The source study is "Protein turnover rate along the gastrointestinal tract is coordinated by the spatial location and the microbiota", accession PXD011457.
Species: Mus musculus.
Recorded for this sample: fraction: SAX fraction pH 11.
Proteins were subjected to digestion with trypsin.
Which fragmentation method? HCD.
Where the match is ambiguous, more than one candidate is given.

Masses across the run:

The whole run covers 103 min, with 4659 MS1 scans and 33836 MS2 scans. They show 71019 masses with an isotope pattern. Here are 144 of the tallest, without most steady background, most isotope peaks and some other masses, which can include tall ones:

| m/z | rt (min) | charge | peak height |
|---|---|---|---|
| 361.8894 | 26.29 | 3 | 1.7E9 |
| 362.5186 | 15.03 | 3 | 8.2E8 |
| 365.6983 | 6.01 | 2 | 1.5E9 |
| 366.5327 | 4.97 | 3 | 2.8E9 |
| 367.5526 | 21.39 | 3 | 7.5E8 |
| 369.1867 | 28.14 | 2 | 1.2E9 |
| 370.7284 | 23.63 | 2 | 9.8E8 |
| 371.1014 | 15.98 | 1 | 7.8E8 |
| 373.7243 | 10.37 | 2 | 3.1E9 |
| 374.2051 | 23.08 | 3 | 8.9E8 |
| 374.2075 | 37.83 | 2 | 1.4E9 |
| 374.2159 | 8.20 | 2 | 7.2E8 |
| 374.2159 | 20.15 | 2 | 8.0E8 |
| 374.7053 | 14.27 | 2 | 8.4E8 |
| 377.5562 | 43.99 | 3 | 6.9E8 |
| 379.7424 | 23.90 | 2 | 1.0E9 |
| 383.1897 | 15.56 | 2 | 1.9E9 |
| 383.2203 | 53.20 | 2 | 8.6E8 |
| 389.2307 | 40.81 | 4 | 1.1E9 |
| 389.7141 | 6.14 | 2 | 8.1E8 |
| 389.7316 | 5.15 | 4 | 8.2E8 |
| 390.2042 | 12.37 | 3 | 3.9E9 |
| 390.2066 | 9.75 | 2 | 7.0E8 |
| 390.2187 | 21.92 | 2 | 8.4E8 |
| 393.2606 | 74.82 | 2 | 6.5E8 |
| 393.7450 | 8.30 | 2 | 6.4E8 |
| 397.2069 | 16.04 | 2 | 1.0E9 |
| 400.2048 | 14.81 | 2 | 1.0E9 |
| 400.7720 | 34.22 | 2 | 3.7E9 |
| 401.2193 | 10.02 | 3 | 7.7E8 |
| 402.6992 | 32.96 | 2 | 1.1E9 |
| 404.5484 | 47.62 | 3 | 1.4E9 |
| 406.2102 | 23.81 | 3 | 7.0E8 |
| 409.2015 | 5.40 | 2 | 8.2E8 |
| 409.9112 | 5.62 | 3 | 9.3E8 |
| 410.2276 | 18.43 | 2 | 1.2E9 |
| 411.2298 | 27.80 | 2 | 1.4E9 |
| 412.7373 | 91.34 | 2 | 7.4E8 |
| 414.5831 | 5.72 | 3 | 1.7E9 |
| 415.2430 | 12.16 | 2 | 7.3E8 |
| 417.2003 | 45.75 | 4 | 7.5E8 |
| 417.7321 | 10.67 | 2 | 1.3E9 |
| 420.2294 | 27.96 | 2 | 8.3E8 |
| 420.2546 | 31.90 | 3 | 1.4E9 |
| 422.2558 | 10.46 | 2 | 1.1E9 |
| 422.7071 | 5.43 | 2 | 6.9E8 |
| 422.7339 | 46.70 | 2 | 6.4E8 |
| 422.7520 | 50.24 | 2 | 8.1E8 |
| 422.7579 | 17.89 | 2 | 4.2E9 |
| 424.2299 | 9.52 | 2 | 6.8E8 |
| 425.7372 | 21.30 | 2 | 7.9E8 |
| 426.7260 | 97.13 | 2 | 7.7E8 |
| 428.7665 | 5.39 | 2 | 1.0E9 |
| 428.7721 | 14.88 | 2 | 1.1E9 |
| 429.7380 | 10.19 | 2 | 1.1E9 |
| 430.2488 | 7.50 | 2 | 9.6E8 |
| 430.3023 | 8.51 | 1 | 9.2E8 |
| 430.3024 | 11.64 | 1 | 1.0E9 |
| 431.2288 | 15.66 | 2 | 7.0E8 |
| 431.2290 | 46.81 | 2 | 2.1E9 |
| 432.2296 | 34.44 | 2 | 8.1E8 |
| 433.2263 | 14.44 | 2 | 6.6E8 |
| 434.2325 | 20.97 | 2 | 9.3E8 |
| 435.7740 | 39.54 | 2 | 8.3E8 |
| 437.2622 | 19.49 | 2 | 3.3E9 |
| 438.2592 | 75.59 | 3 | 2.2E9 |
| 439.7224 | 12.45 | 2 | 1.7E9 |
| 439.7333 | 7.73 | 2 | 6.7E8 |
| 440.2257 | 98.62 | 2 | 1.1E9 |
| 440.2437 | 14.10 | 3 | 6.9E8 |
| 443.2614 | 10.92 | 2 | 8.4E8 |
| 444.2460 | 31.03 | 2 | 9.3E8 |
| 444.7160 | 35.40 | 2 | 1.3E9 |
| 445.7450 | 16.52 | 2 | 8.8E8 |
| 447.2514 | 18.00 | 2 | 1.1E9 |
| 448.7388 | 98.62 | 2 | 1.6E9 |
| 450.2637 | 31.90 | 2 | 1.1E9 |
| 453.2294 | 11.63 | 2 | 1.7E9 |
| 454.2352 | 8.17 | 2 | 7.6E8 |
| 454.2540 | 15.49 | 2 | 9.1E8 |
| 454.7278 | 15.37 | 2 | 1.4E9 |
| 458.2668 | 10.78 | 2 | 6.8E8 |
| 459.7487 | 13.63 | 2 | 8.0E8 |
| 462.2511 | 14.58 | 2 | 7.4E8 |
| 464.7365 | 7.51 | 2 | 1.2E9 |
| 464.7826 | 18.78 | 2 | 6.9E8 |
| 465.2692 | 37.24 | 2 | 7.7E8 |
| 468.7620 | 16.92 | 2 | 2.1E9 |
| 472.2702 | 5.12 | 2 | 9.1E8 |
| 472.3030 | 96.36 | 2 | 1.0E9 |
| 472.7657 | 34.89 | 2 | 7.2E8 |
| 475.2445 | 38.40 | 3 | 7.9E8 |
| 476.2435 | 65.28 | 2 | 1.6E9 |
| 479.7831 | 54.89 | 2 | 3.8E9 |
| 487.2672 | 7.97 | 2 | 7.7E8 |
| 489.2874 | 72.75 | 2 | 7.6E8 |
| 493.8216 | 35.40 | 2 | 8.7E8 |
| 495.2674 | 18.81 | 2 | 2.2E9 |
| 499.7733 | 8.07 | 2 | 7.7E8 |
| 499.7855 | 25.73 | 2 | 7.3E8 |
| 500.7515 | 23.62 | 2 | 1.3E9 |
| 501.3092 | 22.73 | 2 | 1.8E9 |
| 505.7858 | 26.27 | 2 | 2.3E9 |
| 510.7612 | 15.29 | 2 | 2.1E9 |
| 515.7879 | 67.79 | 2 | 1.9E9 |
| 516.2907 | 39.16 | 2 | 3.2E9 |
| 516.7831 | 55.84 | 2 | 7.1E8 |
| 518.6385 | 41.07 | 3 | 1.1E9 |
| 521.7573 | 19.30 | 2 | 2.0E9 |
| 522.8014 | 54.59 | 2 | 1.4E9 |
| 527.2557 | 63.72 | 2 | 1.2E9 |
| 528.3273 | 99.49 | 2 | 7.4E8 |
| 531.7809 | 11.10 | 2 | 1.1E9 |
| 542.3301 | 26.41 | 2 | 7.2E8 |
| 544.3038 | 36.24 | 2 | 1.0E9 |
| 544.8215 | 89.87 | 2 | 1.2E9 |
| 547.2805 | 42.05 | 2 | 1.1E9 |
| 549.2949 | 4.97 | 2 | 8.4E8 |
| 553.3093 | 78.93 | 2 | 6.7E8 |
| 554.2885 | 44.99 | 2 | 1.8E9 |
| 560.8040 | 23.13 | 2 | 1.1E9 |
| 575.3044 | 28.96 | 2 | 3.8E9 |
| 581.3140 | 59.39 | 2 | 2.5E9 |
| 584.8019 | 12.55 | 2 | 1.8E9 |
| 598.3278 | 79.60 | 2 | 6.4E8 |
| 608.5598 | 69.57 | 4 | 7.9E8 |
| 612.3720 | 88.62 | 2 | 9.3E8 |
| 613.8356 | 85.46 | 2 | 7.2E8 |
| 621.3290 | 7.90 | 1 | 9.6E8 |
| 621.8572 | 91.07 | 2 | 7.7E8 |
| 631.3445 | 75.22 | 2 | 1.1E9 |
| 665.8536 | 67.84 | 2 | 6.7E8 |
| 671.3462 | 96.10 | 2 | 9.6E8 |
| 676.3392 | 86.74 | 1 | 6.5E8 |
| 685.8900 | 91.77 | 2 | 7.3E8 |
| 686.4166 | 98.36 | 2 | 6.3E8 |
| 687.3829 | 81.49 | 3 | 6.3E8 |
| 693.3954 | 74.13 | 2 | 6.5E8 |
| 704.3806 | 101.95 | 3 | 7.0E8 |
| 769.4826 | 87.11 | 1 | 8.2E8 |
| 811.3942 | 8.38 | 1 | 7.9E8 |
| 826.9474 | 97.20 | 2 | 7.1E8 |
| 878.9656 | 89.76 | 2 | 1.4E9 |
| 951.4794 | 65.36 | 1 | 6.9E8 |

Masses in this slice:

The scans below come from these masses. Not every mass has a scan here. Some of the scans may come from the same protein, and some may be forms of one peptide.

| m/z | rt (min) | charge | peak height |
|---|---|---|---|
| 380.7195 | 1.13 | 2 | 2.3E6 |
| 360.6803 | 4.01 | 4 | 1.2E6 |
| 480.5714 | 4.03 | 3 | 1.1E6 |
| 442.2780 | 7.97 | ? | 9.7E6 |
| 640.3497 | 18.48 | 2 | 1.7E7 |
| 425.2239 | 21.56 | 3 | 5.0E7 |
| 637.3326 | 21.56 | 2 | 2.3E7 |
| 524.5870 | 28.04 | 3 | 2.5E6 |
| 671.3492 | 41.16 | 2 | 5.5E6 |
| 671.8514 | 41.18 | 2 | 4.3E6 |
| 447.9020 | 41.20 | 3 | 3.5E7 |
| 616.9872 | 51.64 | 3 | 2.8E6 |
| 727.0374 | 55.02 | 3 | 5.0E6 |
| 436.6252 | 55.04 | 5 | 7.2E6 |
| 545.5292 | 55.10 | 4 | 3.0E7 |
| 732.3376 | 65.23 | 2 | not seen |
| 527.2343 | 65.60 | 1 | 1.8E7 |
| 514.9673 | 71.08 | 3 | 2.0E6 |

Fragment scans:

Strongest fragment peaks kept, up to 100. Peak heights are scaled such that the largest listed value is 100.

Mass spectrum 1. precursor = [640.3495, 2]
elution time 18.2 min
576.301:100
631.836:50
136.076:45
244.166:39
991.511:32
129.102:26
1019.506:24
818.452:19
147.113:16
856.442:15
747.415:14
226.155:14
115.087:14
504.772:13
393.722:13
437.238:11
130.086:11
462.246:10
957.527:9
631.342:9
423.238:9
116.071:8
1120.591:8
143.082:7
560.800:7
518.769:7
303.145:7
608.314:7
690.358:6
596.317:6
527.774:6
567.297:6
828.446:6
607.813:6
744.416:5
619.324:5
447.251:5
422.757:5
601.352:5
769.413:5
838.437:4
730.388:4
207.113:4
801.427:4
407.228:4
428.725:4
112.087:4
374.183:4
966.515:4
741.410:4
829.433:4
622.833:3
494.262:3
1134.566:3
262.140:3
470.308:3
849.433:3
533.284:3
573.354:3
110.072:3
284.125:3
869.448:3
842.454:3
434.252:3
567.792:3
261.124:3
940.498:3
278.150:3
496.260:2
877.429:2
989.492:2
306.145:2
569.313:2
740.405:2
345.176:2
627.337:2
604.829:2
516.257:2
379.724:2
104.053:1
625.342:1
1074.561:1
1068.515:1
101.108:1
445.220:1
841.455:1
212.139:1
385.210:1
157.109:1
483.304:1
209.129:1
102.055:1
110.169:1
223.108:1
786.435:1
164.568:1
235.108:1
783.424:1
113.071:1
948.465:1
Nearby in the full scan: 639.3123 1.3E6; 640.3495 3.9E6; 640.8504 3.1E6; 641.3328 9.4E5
Peak annotations:
  101.108 immonium K
  112.087 immonium R-NH3
  115.087 a2
  129.102 y1-H2O
  130.086 y1-NH3
  136.076 immonium Y
  143.082 b2
  147.113 y1
  207.113 int. AY-CO
  226.155 y2-H2O
  235.108 int. AY
  244.166 y2
  261.124 int. YP
  278.150 a3
  306.145 b3
  385.210 b7-NH3 2+
  393.722 b7 2+
  407.228 y3
  428.725 b8-NH3 2+
  434.252 a4
  437.238 b8 2+
  445.220 b4-NH3
  462.246 b4
  494.262 y4
  516.257 b5-NH3
  518.769 b9 2+
  533.284 b5
  560.800 y9-NH3 2+
  567.297 b10 2+
  569.313 y9 2+
  596.317 y10-NH3 2+
  604.829 y10 2+
  631.342 parent-H2O 2+
  631.836 parent-NH3 2+
  730.388 y6-NH3
  747.415 y6
  769.413 b7-NH3
  786.435 b7
  801.427 y7-NH3
  818.452 y7
  856.442 b8-NH3
  957.527 y8-NH3
  1019.506 b9-NH3
  1120.591 y9-NH3
Peptide: AAYRAPRSYPK 0.99
From: Claudin-7 (Cldn7, Q9Z261)

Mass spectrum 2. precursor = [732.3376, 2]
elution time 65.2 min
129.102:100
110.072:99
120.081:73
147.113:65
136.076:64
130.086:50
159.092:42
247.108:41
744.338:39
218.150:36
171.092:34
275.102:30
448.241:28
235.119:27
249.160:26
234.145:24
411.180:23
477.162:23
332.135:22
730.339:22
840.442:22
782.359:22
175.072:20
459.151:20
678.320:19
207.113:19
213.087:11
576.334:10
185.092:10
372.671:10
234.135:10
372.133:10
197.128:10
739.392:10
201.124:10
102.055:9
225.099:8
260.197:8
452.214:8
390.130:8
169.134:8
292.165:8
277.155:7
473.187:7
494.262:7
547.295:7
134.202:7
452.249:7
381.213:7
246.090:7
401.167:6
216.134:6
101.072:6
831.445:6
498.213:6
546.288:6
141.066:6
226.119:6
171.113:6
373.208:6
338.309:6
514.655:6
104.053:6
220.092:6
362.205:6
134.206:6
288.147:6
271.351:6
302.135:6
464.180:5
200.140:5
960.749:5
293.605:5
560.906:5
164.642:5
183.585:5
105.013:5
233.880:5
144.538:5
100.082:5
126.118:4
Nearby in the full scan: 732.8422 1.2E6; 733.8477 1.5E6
Peak annotations:
  101.072 immonium Q
  102.055 immonium E
  120.081 immonium F
  129.102 y1-H2O
  130.086 y1-NH3
  136.076 immonium Y
  147.113 y1
  200.140 y2-H2O
  201.124 y2-NH3
  218.150 y2
  247.108 a2
  275.102 b2
  302.135 int. TEA
  390.130 b3
  448.241 y4
  459.151 b4-H2O
  477.162 b4
  494.262 y8 2+
  576.334 y5
  739.392 y6
  840.442 y7
Peptide: [-17.0265]-QYDSFTYKTEAK 0.99
From: Transmembrane emp24 domain-containing protein 3 (Tmed3, Q78IS1)

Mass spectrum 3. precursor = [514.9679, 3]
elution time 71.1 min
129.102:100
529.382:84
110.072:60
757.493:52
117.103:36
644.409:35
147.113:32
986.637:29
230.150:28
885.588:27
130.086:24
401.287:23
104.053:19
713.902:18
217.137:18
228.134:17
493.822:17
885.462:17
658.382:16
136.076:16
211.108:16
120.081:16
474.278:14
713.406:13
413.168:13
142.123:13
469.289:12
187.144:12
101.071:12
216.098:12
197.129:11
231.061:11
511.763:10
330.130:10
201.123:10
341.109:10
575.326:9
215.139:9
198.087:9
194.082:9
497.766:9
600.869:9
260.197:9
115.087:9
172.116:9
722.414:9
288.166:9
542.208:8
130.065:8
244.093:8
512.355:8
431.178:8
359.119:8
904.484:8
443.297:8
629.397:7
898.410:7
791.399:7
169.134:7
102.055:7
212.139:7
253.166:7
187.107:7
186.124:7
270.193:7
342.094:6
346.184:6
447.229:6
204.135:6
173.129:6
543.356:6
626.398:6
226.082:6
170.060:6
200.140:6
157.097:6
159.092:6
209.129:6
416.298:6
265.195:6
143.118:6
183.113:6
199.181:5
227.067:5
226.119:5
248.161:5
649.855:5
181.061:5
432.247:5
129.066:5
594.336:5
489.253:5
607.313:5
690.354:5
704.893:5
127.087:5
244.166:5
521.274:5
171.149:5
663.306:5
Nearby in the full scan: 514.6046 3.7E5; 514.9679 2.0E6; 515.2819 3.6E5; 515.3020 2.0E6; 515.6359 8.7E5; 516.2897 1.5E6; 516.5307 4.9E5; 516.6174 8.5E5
Peak annotations:
  101.071 immonium Q
  129.102 y1-H2O
  130.086 y1-NH3
  147.113 y1
  200.140 a2
  211.108 b2-NH3
  228.134 b2
  260.197 y2
  265.195 y4 2+
  330.130 int. DDV
  359.119 int. QDD
  416.298 y3
  431.178 int. DDVT
  443.297 y7 2+
  493.822 y8 2+
  512.355 y4-NH3
  529.382 y4
  543.356 y9 2+
  600.869 y10 2+
  626.398 y5-H2O
  644.409 y5
  658.382 y11 2+
  713.406 y12-H2O 2+
  713.902 y12-NH3 2+
  722.414 y12 2+
  757.493 y6
  885.588 y7
  986.637 y8
Peptide: VQDDVTKLDLRLK 0.99
From: CCA tRNA nucleotidyltransferase 1, mitochondrial (Trnt1, Q8K1J6)
Probable co-eluting peptide: MLQRELNHMLTDTGNRK/4 at m/z 515.02, with y4 474.278, y5 575.326, y6 690.354, y7 791.399, b7 885.462, y8 904.484

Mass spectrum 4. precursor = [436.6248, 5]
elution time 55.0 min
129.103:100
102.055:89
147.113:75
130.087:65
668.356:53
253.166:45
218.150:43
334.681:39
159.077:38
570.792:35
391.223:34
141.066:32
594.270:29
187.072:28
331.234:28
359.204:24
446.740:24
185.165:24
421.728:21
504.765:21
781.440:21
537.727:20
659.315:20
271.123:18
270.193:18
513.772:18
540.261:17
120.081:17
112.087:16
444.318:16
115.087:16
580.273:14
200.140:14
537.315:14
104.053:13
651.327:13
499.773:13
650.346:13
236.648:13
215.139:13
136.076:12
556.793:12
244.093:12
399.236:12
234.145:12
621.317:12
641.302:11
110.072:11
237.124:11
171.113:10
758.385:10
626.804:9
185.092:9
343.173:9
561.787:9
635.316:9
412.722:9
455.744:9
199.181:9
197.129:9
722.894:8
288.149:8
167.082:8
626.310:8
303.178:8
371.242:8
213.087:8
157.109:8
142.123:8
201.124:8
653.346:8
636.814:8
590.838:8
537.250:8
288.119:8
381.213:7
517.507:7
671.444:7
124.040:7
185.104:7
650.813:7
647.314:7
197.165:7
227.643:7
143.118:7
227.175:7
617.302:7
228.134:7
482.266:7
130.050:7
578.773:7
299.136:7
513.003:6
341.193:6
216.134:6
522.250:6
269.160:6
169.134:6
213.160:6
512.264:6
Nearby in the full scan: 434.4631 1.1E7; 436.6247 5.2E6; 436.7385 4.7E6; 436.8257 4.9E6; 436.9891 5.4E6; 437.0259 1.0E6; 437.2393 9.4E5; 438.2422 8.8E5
Peak annotations:
  102.055 immonium E
  104.053 immonium M
  112.087 immonium R-NH3
  120.081 immonium F
  129.103 y1-H2O
  130.087 y1-NH3
  147.113 y1
  216.134 y2-H2O
  234.145 y2
  253.166 b2-NH3
  269.160 y4 2+
  270.193 b2
  288.119 int. ETG
  299.136 int. PSN
  334.681 y5 2+
  341.193 int. RPS
  343.173 int. GER
  371.242 a3
  381.213 y3
  391.223 y6 2+
  399.236 b3
  412.722 b7-H2O 2+
  421.728 b7 2+
  446.740 y7-H2O 2+
  455.744 y7 2+
  504.765 b9-H2O 2+
  513.772 b9 2+
  522.250 int. MRFS
  537.315 y4
  561.787 b10-H2O 2+
  570.792 b10 2+
  626.310 b11-H2O 2+
  626.804 b11-NH3 2+
  635.316 b11 2+
  650.346 y5-H2O
  651.327 y5-NH3
  668.356 y5
  781.440 y6
Peptide: IRETGERPSNEEIMRFSK 0.99
From: Mitochondrial proton/calcium exchanger protein (Letm1, Q9Z2I0)

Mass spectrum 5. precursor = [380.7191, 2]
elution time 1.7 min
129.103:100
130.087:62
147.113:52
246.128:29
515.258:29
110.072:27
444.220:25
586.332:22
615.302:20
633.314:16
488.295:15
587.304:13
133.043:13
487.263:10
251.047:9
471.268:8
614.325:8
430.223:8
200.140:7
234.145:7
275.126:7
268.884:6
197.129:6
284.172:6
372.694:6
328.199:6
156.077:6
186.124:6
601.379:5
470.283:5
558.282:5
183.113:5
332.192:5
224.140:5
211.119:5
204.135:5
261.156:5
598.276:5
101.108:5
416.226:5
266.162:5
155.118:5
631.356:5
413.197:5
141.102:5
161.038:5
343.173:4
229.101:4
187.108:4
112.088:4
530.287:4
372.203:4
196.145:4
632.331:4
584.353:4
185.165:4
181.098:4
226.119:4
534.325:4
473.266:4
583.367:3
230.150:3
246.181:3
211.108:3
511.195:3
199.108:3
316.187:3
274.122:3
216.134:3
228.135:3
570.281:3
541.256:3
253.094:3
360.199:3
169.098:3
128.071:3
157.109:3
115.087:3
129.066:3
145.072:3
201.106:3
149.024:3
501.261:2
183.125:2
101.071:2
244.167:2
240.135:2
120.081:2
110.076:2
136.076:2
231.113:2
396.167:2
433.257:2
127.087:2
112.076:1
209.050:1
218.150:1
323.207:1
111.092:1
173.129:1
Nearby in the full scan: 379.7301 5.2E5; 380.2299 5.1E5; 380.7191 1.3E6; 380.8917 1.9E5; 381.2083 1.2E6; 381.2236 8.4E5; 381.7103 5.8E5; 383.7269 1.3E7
Peak annotations:
  101.108 immonium K
  112.088 immonium R-NH3
  129.103 y1-H2O
  130.087 y1-NH3
  147.113 y1
  211.119 b2-NH3
  246.181 y2
  372.203 parent-NH3 2+
  416.226 a4
  444.220 b4
  487.263 a5
  515.258 b5
  586.332 a6
  587.304 y6-NH3
  614.325 b6
Peptide: RASEAVK 0.80
From: Mitochondrial proton/calcium exchanger protein (Letm1, Q9Z2I0), if the peptide is right
Probable co-eluting peptide: C[+57.0215]IRAGGK/2 at m/z 381.21, with y2 204.135, y3 261.156, b2 274.122, y4 332.192, b3 430.223, y5 488.295, b4 501.261, b5 558.282, y6 601.379, b6 615.302

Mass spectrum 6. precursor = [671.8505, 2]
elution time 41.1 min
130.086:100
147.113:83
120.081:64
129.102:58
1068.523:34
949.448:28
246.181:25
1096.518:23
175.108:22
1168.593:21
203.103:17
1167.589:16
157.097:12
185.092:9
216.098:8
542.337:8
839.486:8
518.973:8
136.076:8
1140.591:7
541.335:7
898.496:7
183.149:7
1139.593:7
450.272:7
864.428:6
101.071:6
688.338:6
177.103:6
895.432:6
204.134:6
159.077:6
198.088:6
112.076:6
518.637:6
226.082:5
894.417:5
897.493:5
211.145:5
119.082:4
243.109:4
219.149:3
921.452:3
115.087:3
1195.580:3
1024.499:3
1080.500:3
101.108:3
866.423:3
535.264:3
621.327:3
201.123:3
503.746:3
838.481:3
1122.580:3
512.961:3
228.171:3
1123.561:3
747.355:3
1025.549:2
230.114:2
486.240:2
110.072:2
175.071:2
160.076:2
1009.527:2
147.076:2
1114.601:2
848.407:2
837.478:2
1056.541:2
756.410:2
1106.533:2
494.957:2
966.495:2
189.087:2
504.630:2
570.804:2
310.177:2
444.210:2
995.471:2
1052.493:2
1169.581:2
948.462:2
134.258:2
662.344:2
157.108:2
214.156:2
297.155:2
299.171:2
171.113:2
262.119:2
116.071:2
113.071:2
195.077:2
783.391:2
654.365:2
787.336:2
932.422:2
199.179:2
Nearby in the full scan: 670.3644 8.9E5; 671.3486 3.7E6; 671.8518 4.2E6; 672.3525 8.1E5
Peak annotations:
  101.071 immonium Q
  101.108 immonium K
  120.081 immonium F
  129.102 y1-H2O
  130.086 y1-NH3
  147.113 y1
  175.108 a2
  185.092 b2-H2O
  198.088 int. TN-H2O
  203.103 b2
  216.098 int. TN
  228.171 y2-H2O
  243.109 int. NQ
  246.181 y2
  262.119 int. GFG
  450.272 y4
  486.240 int. NQSR
  654.365 y6
  662.344 parent-H2O 2+
  688.338 b6
  897.493 y8
  898.496 y8 iso1
  921.452 a9
  932.422 b9-NH3
  949.448 b9
  1025.549 y9
  1068.523 a10
  1096.518 b10
  1122.580 y10-NH3
  1139.593 y10
  1140.591 y10 iso1
  1167.589 a11
  1168.593 a11 iso1
  1195.580 b11
Peptide: TTNQSRGFGFVK via the M+1 peak 0.98
From: DAZ-associated protein 1 (Dazap1, Q9JII5)

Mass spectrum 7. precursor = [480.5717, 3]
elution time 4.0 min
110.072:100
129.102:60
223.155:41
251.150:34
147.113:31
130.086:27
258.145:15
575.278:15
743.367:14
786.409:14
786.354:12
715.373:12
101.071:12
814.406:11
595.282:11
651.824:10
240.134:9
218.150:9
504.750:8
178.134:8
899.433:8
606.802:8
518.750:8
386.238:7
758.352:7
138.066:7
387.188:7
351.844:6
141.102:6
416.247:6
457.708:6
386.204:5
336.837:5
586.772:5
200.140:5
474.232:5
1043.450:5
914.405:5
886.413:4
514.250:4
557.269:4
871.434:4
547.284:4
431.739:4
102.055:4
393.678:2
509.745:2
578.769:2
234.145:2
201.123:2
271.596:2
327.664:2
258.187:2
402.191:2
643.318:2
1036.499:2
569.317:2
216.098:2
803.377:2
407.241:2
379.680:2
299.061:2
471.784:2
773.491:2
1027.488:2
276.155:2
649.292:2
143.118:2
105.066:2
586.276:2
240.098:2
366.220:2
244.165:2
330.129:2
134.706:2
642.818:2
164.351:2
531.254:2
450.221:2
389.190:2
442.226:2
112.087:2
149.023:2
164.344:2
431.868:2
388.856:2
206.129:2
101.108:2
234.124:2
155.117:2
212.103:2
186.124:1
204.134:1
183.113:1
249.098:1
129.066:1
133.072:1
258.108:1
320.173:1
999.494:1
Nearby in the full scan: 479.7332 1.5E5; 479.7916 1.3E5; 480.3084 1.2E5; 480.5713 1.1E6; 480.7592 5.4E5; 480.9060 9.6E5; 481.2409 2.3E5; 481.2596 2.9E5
Peak annotations:
  101.071 immonium Q
  101.108 immonium K
  102.055 immonium E
  110.072 immonium H
  112.087 immonium R-NH3
  129.102 y1-H2O
  130.086 y1-NH3
  147.113 y1
  183.113 int. LS-H2O
  201.123 int. LS
  223.155 a2
  240.098 int. QE-H2O
  251.150 b2
  258.108 int. QE
  258.145 y2-H2O
  276.155 y2
  320.173 b3-H2O
  386.204 y3-H2O
  387.188 y3-NH3
  450.221 b9 2+
  509.745 b10-H2O 2+
  518.750 b10 2+
  586.276 y11-H2O 2+
  586.772 y11-NH3 2+
  595.282 y11 2+
  642.818 y12-H2O 2+
  643.318 y12-H2O 2+ iso1
  651.824 y12 2+
  871.434 a9
  899.433 b9
  1036.499 b10
Peptide: HLSSSSRGSHQEK 0.99
From: Protein FAM76A (Fam76a, Q922G2)

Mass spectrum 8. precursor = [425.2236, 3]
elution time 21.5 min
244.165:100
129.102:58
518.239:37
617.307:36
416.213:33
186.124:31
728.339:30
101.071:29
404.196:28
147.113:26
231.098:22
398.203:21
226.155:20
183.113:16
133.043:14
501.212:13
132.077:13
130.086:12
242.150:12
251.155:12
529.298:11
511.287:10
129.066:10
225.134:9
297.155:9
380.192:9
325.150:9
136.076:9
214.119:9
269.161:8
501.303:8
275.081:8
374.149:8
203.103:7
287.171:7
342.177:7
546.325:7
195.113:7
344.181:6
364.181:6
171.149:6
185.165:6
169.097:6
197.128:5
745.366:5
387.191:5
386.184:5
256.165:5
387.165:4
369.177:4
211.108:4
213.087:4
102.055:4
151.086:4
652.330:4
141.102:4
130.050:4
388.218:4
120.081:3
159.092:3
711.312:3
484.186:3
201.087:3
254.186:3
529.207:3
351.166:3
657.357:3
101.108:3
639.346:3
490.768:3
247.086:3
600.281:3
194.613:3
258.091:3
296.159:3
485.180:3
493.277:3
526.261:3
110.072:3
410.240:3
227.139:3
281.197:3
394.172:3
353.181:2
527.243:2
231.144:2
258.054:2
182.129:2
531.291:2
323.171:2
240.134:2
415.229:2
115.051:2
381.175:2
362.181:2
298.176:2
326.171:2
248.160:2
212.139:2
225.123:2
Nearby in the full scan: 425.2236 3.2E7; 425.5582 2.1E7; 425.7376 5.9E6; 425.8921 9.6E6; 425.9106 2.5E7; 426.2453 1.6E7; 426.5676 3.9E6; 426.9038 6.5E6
Peak annotations:
  101.071 immonium Q
  101.108 immonium K
  102.055 immonium E
  129.102 y1-H2O
  130.086 y1-NH3
  133.043 immonium C(cam)
  147.113 y1
  169.097 b2-NH3
  186.124 b2
  203.103 int. TE-CO
  213.087 int. TE-H2O
  214.119 int. VN
  226.155 y2-H2O
  227.139 y2-NH3
  231.098 int. TE
  242.150 int. IQ
  244.165 y2
  247.086 int. NC[+57.0215]-CO
  258.091 int. C[+57.0215]P
  269.161 b3-H2O
  275.081 int. NC[+57.0215]
  287.171 b3
  326.171 int. TEI-H2O
  342.177 int. QVN
  344.181 int. TEI
  374.149 int. VNC[+57.0215]
  386.184 y3-H2O
  387.165 y3-NH3
  388.218 a4
  398.203 b4-H2O
  404.196 y3
  416.213 b4
  501.212 y4-NH3
  501.303 a5
  511.287 b5-H2O
  518.239 y4
  529.298 b5
  600.281 y5-NH3
  617.307 y5
  639.346 b6-H2O
  657.357 b6
  728.339 y6-NH3
  745.366 y6
Peptide: GKTEIQVNC[+57.0215]PK 0.99
From: Synaptophysin-like protein 1 (Sypl1, O09117)

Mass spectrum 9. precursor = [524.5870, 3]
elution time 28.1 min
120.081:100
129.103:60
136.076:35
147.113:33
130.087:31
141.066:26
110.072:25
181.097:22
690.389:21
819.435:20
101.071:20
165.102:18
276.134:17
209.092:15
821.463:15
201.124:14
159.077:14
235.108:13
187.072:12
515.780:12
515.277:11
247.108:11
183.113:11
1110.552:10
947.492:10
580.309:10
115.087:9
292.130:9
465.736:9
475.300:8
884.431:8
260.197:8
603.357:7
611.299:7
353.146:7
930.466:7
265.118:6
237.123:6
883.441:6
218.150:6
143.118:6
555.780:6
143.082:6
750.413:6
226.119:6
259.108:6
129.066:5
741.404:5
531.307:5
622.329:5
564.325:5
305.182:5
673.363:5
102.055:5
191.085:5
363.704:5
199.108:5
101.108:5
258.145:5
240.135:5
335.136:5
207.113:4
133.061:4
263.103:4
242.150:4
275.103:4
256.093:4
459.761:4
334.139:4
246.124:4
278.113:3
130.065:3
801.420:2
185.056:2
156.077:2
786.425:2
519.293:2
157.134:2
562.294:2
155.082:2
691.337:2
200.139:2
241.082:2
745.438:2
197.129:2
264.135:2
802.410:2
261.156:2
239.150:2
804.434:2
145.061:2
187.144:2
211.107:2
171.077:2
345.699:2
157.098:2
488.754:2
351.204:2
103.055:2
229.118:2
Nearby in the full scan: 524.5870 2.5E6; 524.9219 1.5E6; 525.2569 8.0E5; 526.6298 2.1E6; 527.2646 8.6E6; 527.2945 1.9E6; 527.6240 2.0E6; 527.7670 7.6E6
Peak annotations:
  101.071 immonium Q
  101.108 immonium K
  102.055 immonium E
  120.081 immonium F
  129.103 y1-H2O
  130.087 y1-NH3
  136.076 immonium Y
  147.113 y1
  159.077 a2
  187.072 b2
  200.139 y2-H2O
  201.124 y2-NH3
  218.150 y2
  235.108 int. DF-CO
  263.103 int. DF
  264.135 int. QY-CO
  276.134 int. FQ
  292.130 int. QY
  334.139 b3
  345.699 y6 2+
  465.736 y8-NH3 2+
  475.300 y4
  555.780 y9 2+
  603.357 y5
  611.299 y10-NH3 2+
  673.363 y6-NH3
  690.389 y6
  801.420 y7-H2O
  802.410 y7-NH3
  819.435 y7
  930.466 y8-NH3
  947.492 y8
  1110.552 y9
Peptide: ADFQYQESQTRAK 0.99
From: Protein FAM76A (Fam76a, Q922G2)

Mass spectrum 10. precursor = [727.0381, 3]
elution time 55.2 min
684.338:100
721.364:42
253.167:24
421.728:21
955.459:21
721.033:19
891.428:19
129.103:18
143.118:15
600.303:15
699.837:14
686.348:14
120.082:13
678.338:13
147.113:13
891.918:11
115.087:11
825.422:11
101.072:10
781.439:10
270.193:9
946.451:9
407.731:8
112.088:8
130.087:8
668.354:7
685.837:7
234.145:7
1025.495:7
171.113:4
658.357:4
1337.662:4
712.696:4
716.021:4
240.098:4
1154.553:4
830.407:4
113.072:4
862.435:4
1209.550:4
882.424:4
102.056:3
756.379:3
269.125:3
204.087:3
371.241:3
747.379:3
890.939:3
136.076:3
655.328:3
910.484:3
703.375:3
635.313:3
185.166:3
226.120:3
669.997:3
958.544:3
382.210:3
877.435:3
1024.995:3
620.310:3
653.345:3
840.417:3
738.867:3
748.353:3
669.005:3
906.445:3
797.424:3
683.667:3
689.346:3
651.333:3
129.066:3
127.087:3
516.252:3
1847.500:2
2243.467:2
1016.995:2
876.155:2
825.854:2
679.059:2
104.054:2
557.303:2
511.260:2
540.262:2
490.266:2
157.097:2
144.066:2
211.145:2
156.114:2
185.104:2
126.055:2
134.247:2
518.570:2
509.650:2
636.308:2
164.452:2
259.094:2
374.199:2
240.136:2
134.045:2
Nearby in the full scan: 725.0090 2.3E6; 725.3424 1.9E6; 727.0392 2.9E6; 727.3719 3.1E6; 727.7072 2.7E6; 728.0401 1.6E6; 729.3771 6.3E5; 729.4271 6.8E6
The same neutral mass as scan 4, in a different charge state and at about the same time. Recurring here: that scan's b2, b7 2+, b11 2+, y1, y2, y5 and y6.
Peak annotations:
  102.056 immonium E
  104.054 immonium M
  112.088 immonium R-NH3
  120.082 immonium F
  127.087 b2-NH3 2+
  129.103 y1-H2O
  130.087 y1-NH3
  147.113 y1
  234.145 y2
  253.167 b2-NH3
  259.094 int. EE
  270.193 b2
  371.241 a3
  382.210 b3-NH3
  421.728 b7 2+
  511.260 y8-H2O 2+
  557.303 b5
  635.313 b11 2+
  651.333 y5-NH3
  658.357 a6
  668.354 y5
  686.348 b6
  689.346 y17 3+
  699.837 b12 2+
  721.033 parent-H2O 3+
  721.364 parent-NH3 3+
  738.867 y12-NH3 2+
  747.379 y12 2+
  756.379 b13 2+
  781.439 y6
  825.422 b7-NH3
  840.417 y14 2+
  882.424 y15-NH3 2+
  890.939 y15 2+
  891.428 b15-NH3 2+
  910.484 y7
  946.451 y16-H2O 2+
  955.459 y16 2+
  1016.995 b17 2+
  1024.995 y17-NH3 2+
  1337.662 y11
Peptide: IRETGERPSNEEIMRFSK 0.99
From: Mitochondrial proton/calcium exchanger protein (Letm1, Q9Z2I0)

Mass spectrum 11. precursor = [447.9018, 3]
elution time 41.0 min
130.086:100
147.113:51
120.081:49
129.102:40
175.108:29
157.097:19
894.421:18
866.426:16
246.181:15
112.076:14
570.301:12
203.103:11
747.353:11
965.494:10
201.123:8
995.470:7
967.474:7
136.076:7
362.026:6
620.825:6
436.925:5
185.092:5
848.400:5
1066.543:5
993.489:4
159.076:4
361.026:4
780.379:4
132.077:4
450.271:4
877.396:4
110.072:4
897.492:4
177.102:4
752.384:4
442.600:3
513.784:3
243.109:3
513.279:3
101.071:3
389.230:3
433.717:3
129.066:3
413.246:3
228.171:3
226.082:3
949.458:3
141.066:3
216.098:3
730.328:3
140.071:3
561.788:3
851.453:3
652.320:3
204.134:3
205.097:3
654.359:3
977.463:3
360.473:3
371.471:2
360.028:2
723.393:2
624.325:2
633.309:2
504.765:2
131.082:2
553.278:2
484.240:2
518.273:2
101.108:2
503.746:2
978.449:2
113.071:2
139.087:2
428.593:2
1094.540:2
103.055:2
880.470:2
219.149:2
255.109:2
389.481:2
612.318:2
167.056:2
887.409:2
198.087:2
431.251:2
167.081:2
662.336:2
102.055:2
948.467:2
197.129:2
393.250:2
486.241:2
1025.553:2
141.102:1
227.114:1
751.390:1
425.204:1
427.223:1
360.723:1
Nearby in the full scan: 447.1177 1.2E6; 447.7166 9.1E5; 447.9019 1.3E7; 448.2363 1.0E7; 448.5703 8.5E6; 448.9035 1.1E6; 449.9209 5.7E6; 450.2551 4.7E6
Peak annotations:
  101.071 immonium Q
  101.108 immonium K
  120.081 immonium F
  129.102 y1-H2O
  130.086 y1-NH3
  147.113 y1
  175.108 a2
  177.102 int. GF-CO
  185.092 b2-H2O
  197.129 y3 2+
  198.087 int. TN-H2O
  203.103 b2
  205.097 int. GF
  216.098 int. TN
  228.171 y2-H2O
  243.109 int. NQ
  246.181 y2
  393.250 y3
  450.271 y4
  486.241 int. NQSR
  504.765 y9-NH3 2+
  513.279 y9 2+
  513.784 y9 2+ iso1
  561.788 y10-NH3 2+
  570.301 y10 2+
  612.318 y11-NH3 2+
  620.825 y11 2+
  654.359 y6
  880.470 y8-NH3
  897.492 y8
  1025.553 y9
Peptide: TTNQSRGFGFVK 0.99
From: DAZ-associated protein 1 (Dazap1, Q9JII5)

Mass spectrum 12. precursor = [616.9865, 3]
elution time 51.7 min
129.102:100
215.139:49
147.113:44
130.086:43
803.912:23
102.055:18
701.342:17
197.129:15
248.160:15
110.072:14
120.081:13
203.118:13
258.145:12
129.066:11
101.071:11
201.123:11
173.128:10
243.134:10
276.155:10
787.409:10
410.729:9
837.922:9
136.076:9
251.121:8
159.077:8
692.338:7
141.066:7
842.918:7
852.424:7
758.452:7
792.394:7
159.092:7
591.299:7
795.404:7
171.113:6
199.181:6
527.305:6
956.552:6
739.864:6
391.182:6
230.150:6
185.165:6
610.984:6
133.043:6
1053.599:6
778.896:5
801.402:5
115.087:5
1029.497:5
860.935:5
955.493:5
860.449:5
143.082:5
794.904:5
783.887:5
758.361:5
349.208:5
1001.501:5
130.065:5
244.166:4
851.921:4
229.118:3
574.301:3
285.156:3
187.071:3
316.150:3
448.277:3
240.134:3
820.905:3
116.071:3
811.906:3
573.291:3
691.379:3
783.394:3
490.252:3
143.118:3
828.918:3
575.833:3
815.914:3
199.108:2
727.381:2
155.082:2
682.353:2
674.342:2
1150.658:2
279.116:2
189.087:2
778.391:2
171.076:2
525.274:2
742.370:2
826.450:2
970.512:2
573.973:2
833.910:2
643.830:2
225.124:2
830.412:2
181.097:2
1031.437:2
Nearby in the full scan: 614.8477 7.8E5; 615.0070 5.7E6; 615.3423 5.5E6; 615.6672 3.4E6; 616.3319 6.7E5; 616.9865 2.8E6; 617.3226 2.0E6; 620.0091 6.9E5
Peak annotations:
  102.055 a1
  116.071 y2-NH3 2+
  129.102 y1-H2O
  130.086 y1-NH3
  147.113 y1
  159.092 immonium W
  215.139 a2
  225.124 b2-H2O
  230.150 y2-H2O
  243.134 b2
  248.160 y2
  316.150 int. DVT
  349.208 y3
  410.729 y7 2+
  448.277 y4
  573.973 y14 3+
  610.984 parent-H2O 3+
  643.830 b10 2+
  692.338 b11-H2O 2+
  701.342 b11 2+
  792.394 b13-H2O 2+
  794.904 y13-H2O 2+
  795.404 y13-H2O 2+ iso1
  801.402 b13 2+
  803.912 y13 2+
  842.918 b14-H2O 2+
  851.921 b14 2+
  852.424 b14 2+ iso1
  860.449 y14 2+
  1001.501 a8
  1029.497 b8
Peptide: EIVERWSETRDVTTK 0.99
From: Coiled-coil domain-containing protein 43 (Ccdc43, Q9CR29)

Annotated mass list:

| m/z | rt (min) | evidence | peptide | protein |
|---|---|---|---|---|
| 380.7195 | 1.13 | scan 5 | RASEAVK (uncertain) | Letm1, if the peptide is right |
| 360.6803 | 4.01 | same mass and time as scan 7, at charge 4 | HLSSSSRGSHQEK | Fam76a |
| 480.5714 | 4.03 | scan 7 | HLSSSSRGSHQEK | Fam76a |
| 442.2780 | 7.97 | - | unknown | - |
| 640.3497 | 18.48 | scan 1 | AAYRAPRSYPK | Cldn7 |
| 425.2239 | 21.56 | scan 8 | GKTEIQVNC[+57.0215]PK | Sypl1 |
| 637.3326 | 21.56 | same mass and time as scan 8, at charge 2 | GKTEIQVNC[+57.0215]PK | Sypl1 |
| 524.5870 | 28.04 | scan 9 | ADFQYQESQTRAK | Fam76a |
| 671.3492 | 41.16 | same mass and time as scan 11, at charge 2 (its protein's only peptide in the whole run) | TTNQSRGFGFVK | Dazap1 (rests on one peptide) |
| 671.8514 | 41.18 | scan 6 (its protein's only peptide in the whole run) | TTNQSRGFGFVK via the M+1 peak | Dazap1 (rests on one peptide) |
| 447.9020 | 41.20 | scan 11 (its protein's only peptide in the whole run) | TTNQSRGFGFVK | Dazap1 (rests on one peptide) |
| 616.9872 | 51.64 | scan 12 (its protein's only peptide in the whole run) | EIVERWSETRDVTTK | Ccdc43 (rests on one peptide) |
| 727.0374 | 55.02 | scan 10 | IRETGERPSNEEIMRFSK | Letm1 |
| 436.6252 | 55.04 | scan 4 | IRETGERPSNEEIMRFSK | Letm1 |
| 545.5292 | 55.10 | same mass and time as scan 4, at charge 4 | IRETGERPSNEEIMRFSK | Letm1 |
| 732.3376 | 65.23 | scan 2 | [-17.0265]-QYDSFTYKTEAK | Tmed3 |
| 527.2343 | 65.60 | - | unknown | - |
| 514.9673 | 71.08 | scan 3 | VQDDVTKLDLRLK | Trnt1 |

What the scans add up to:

- Scans 7 and 9: 2 peptides of Protein FAM76A (Fam76a, Q922G2). These scans cover residues 145-157 and 251-263 of its 307 residues.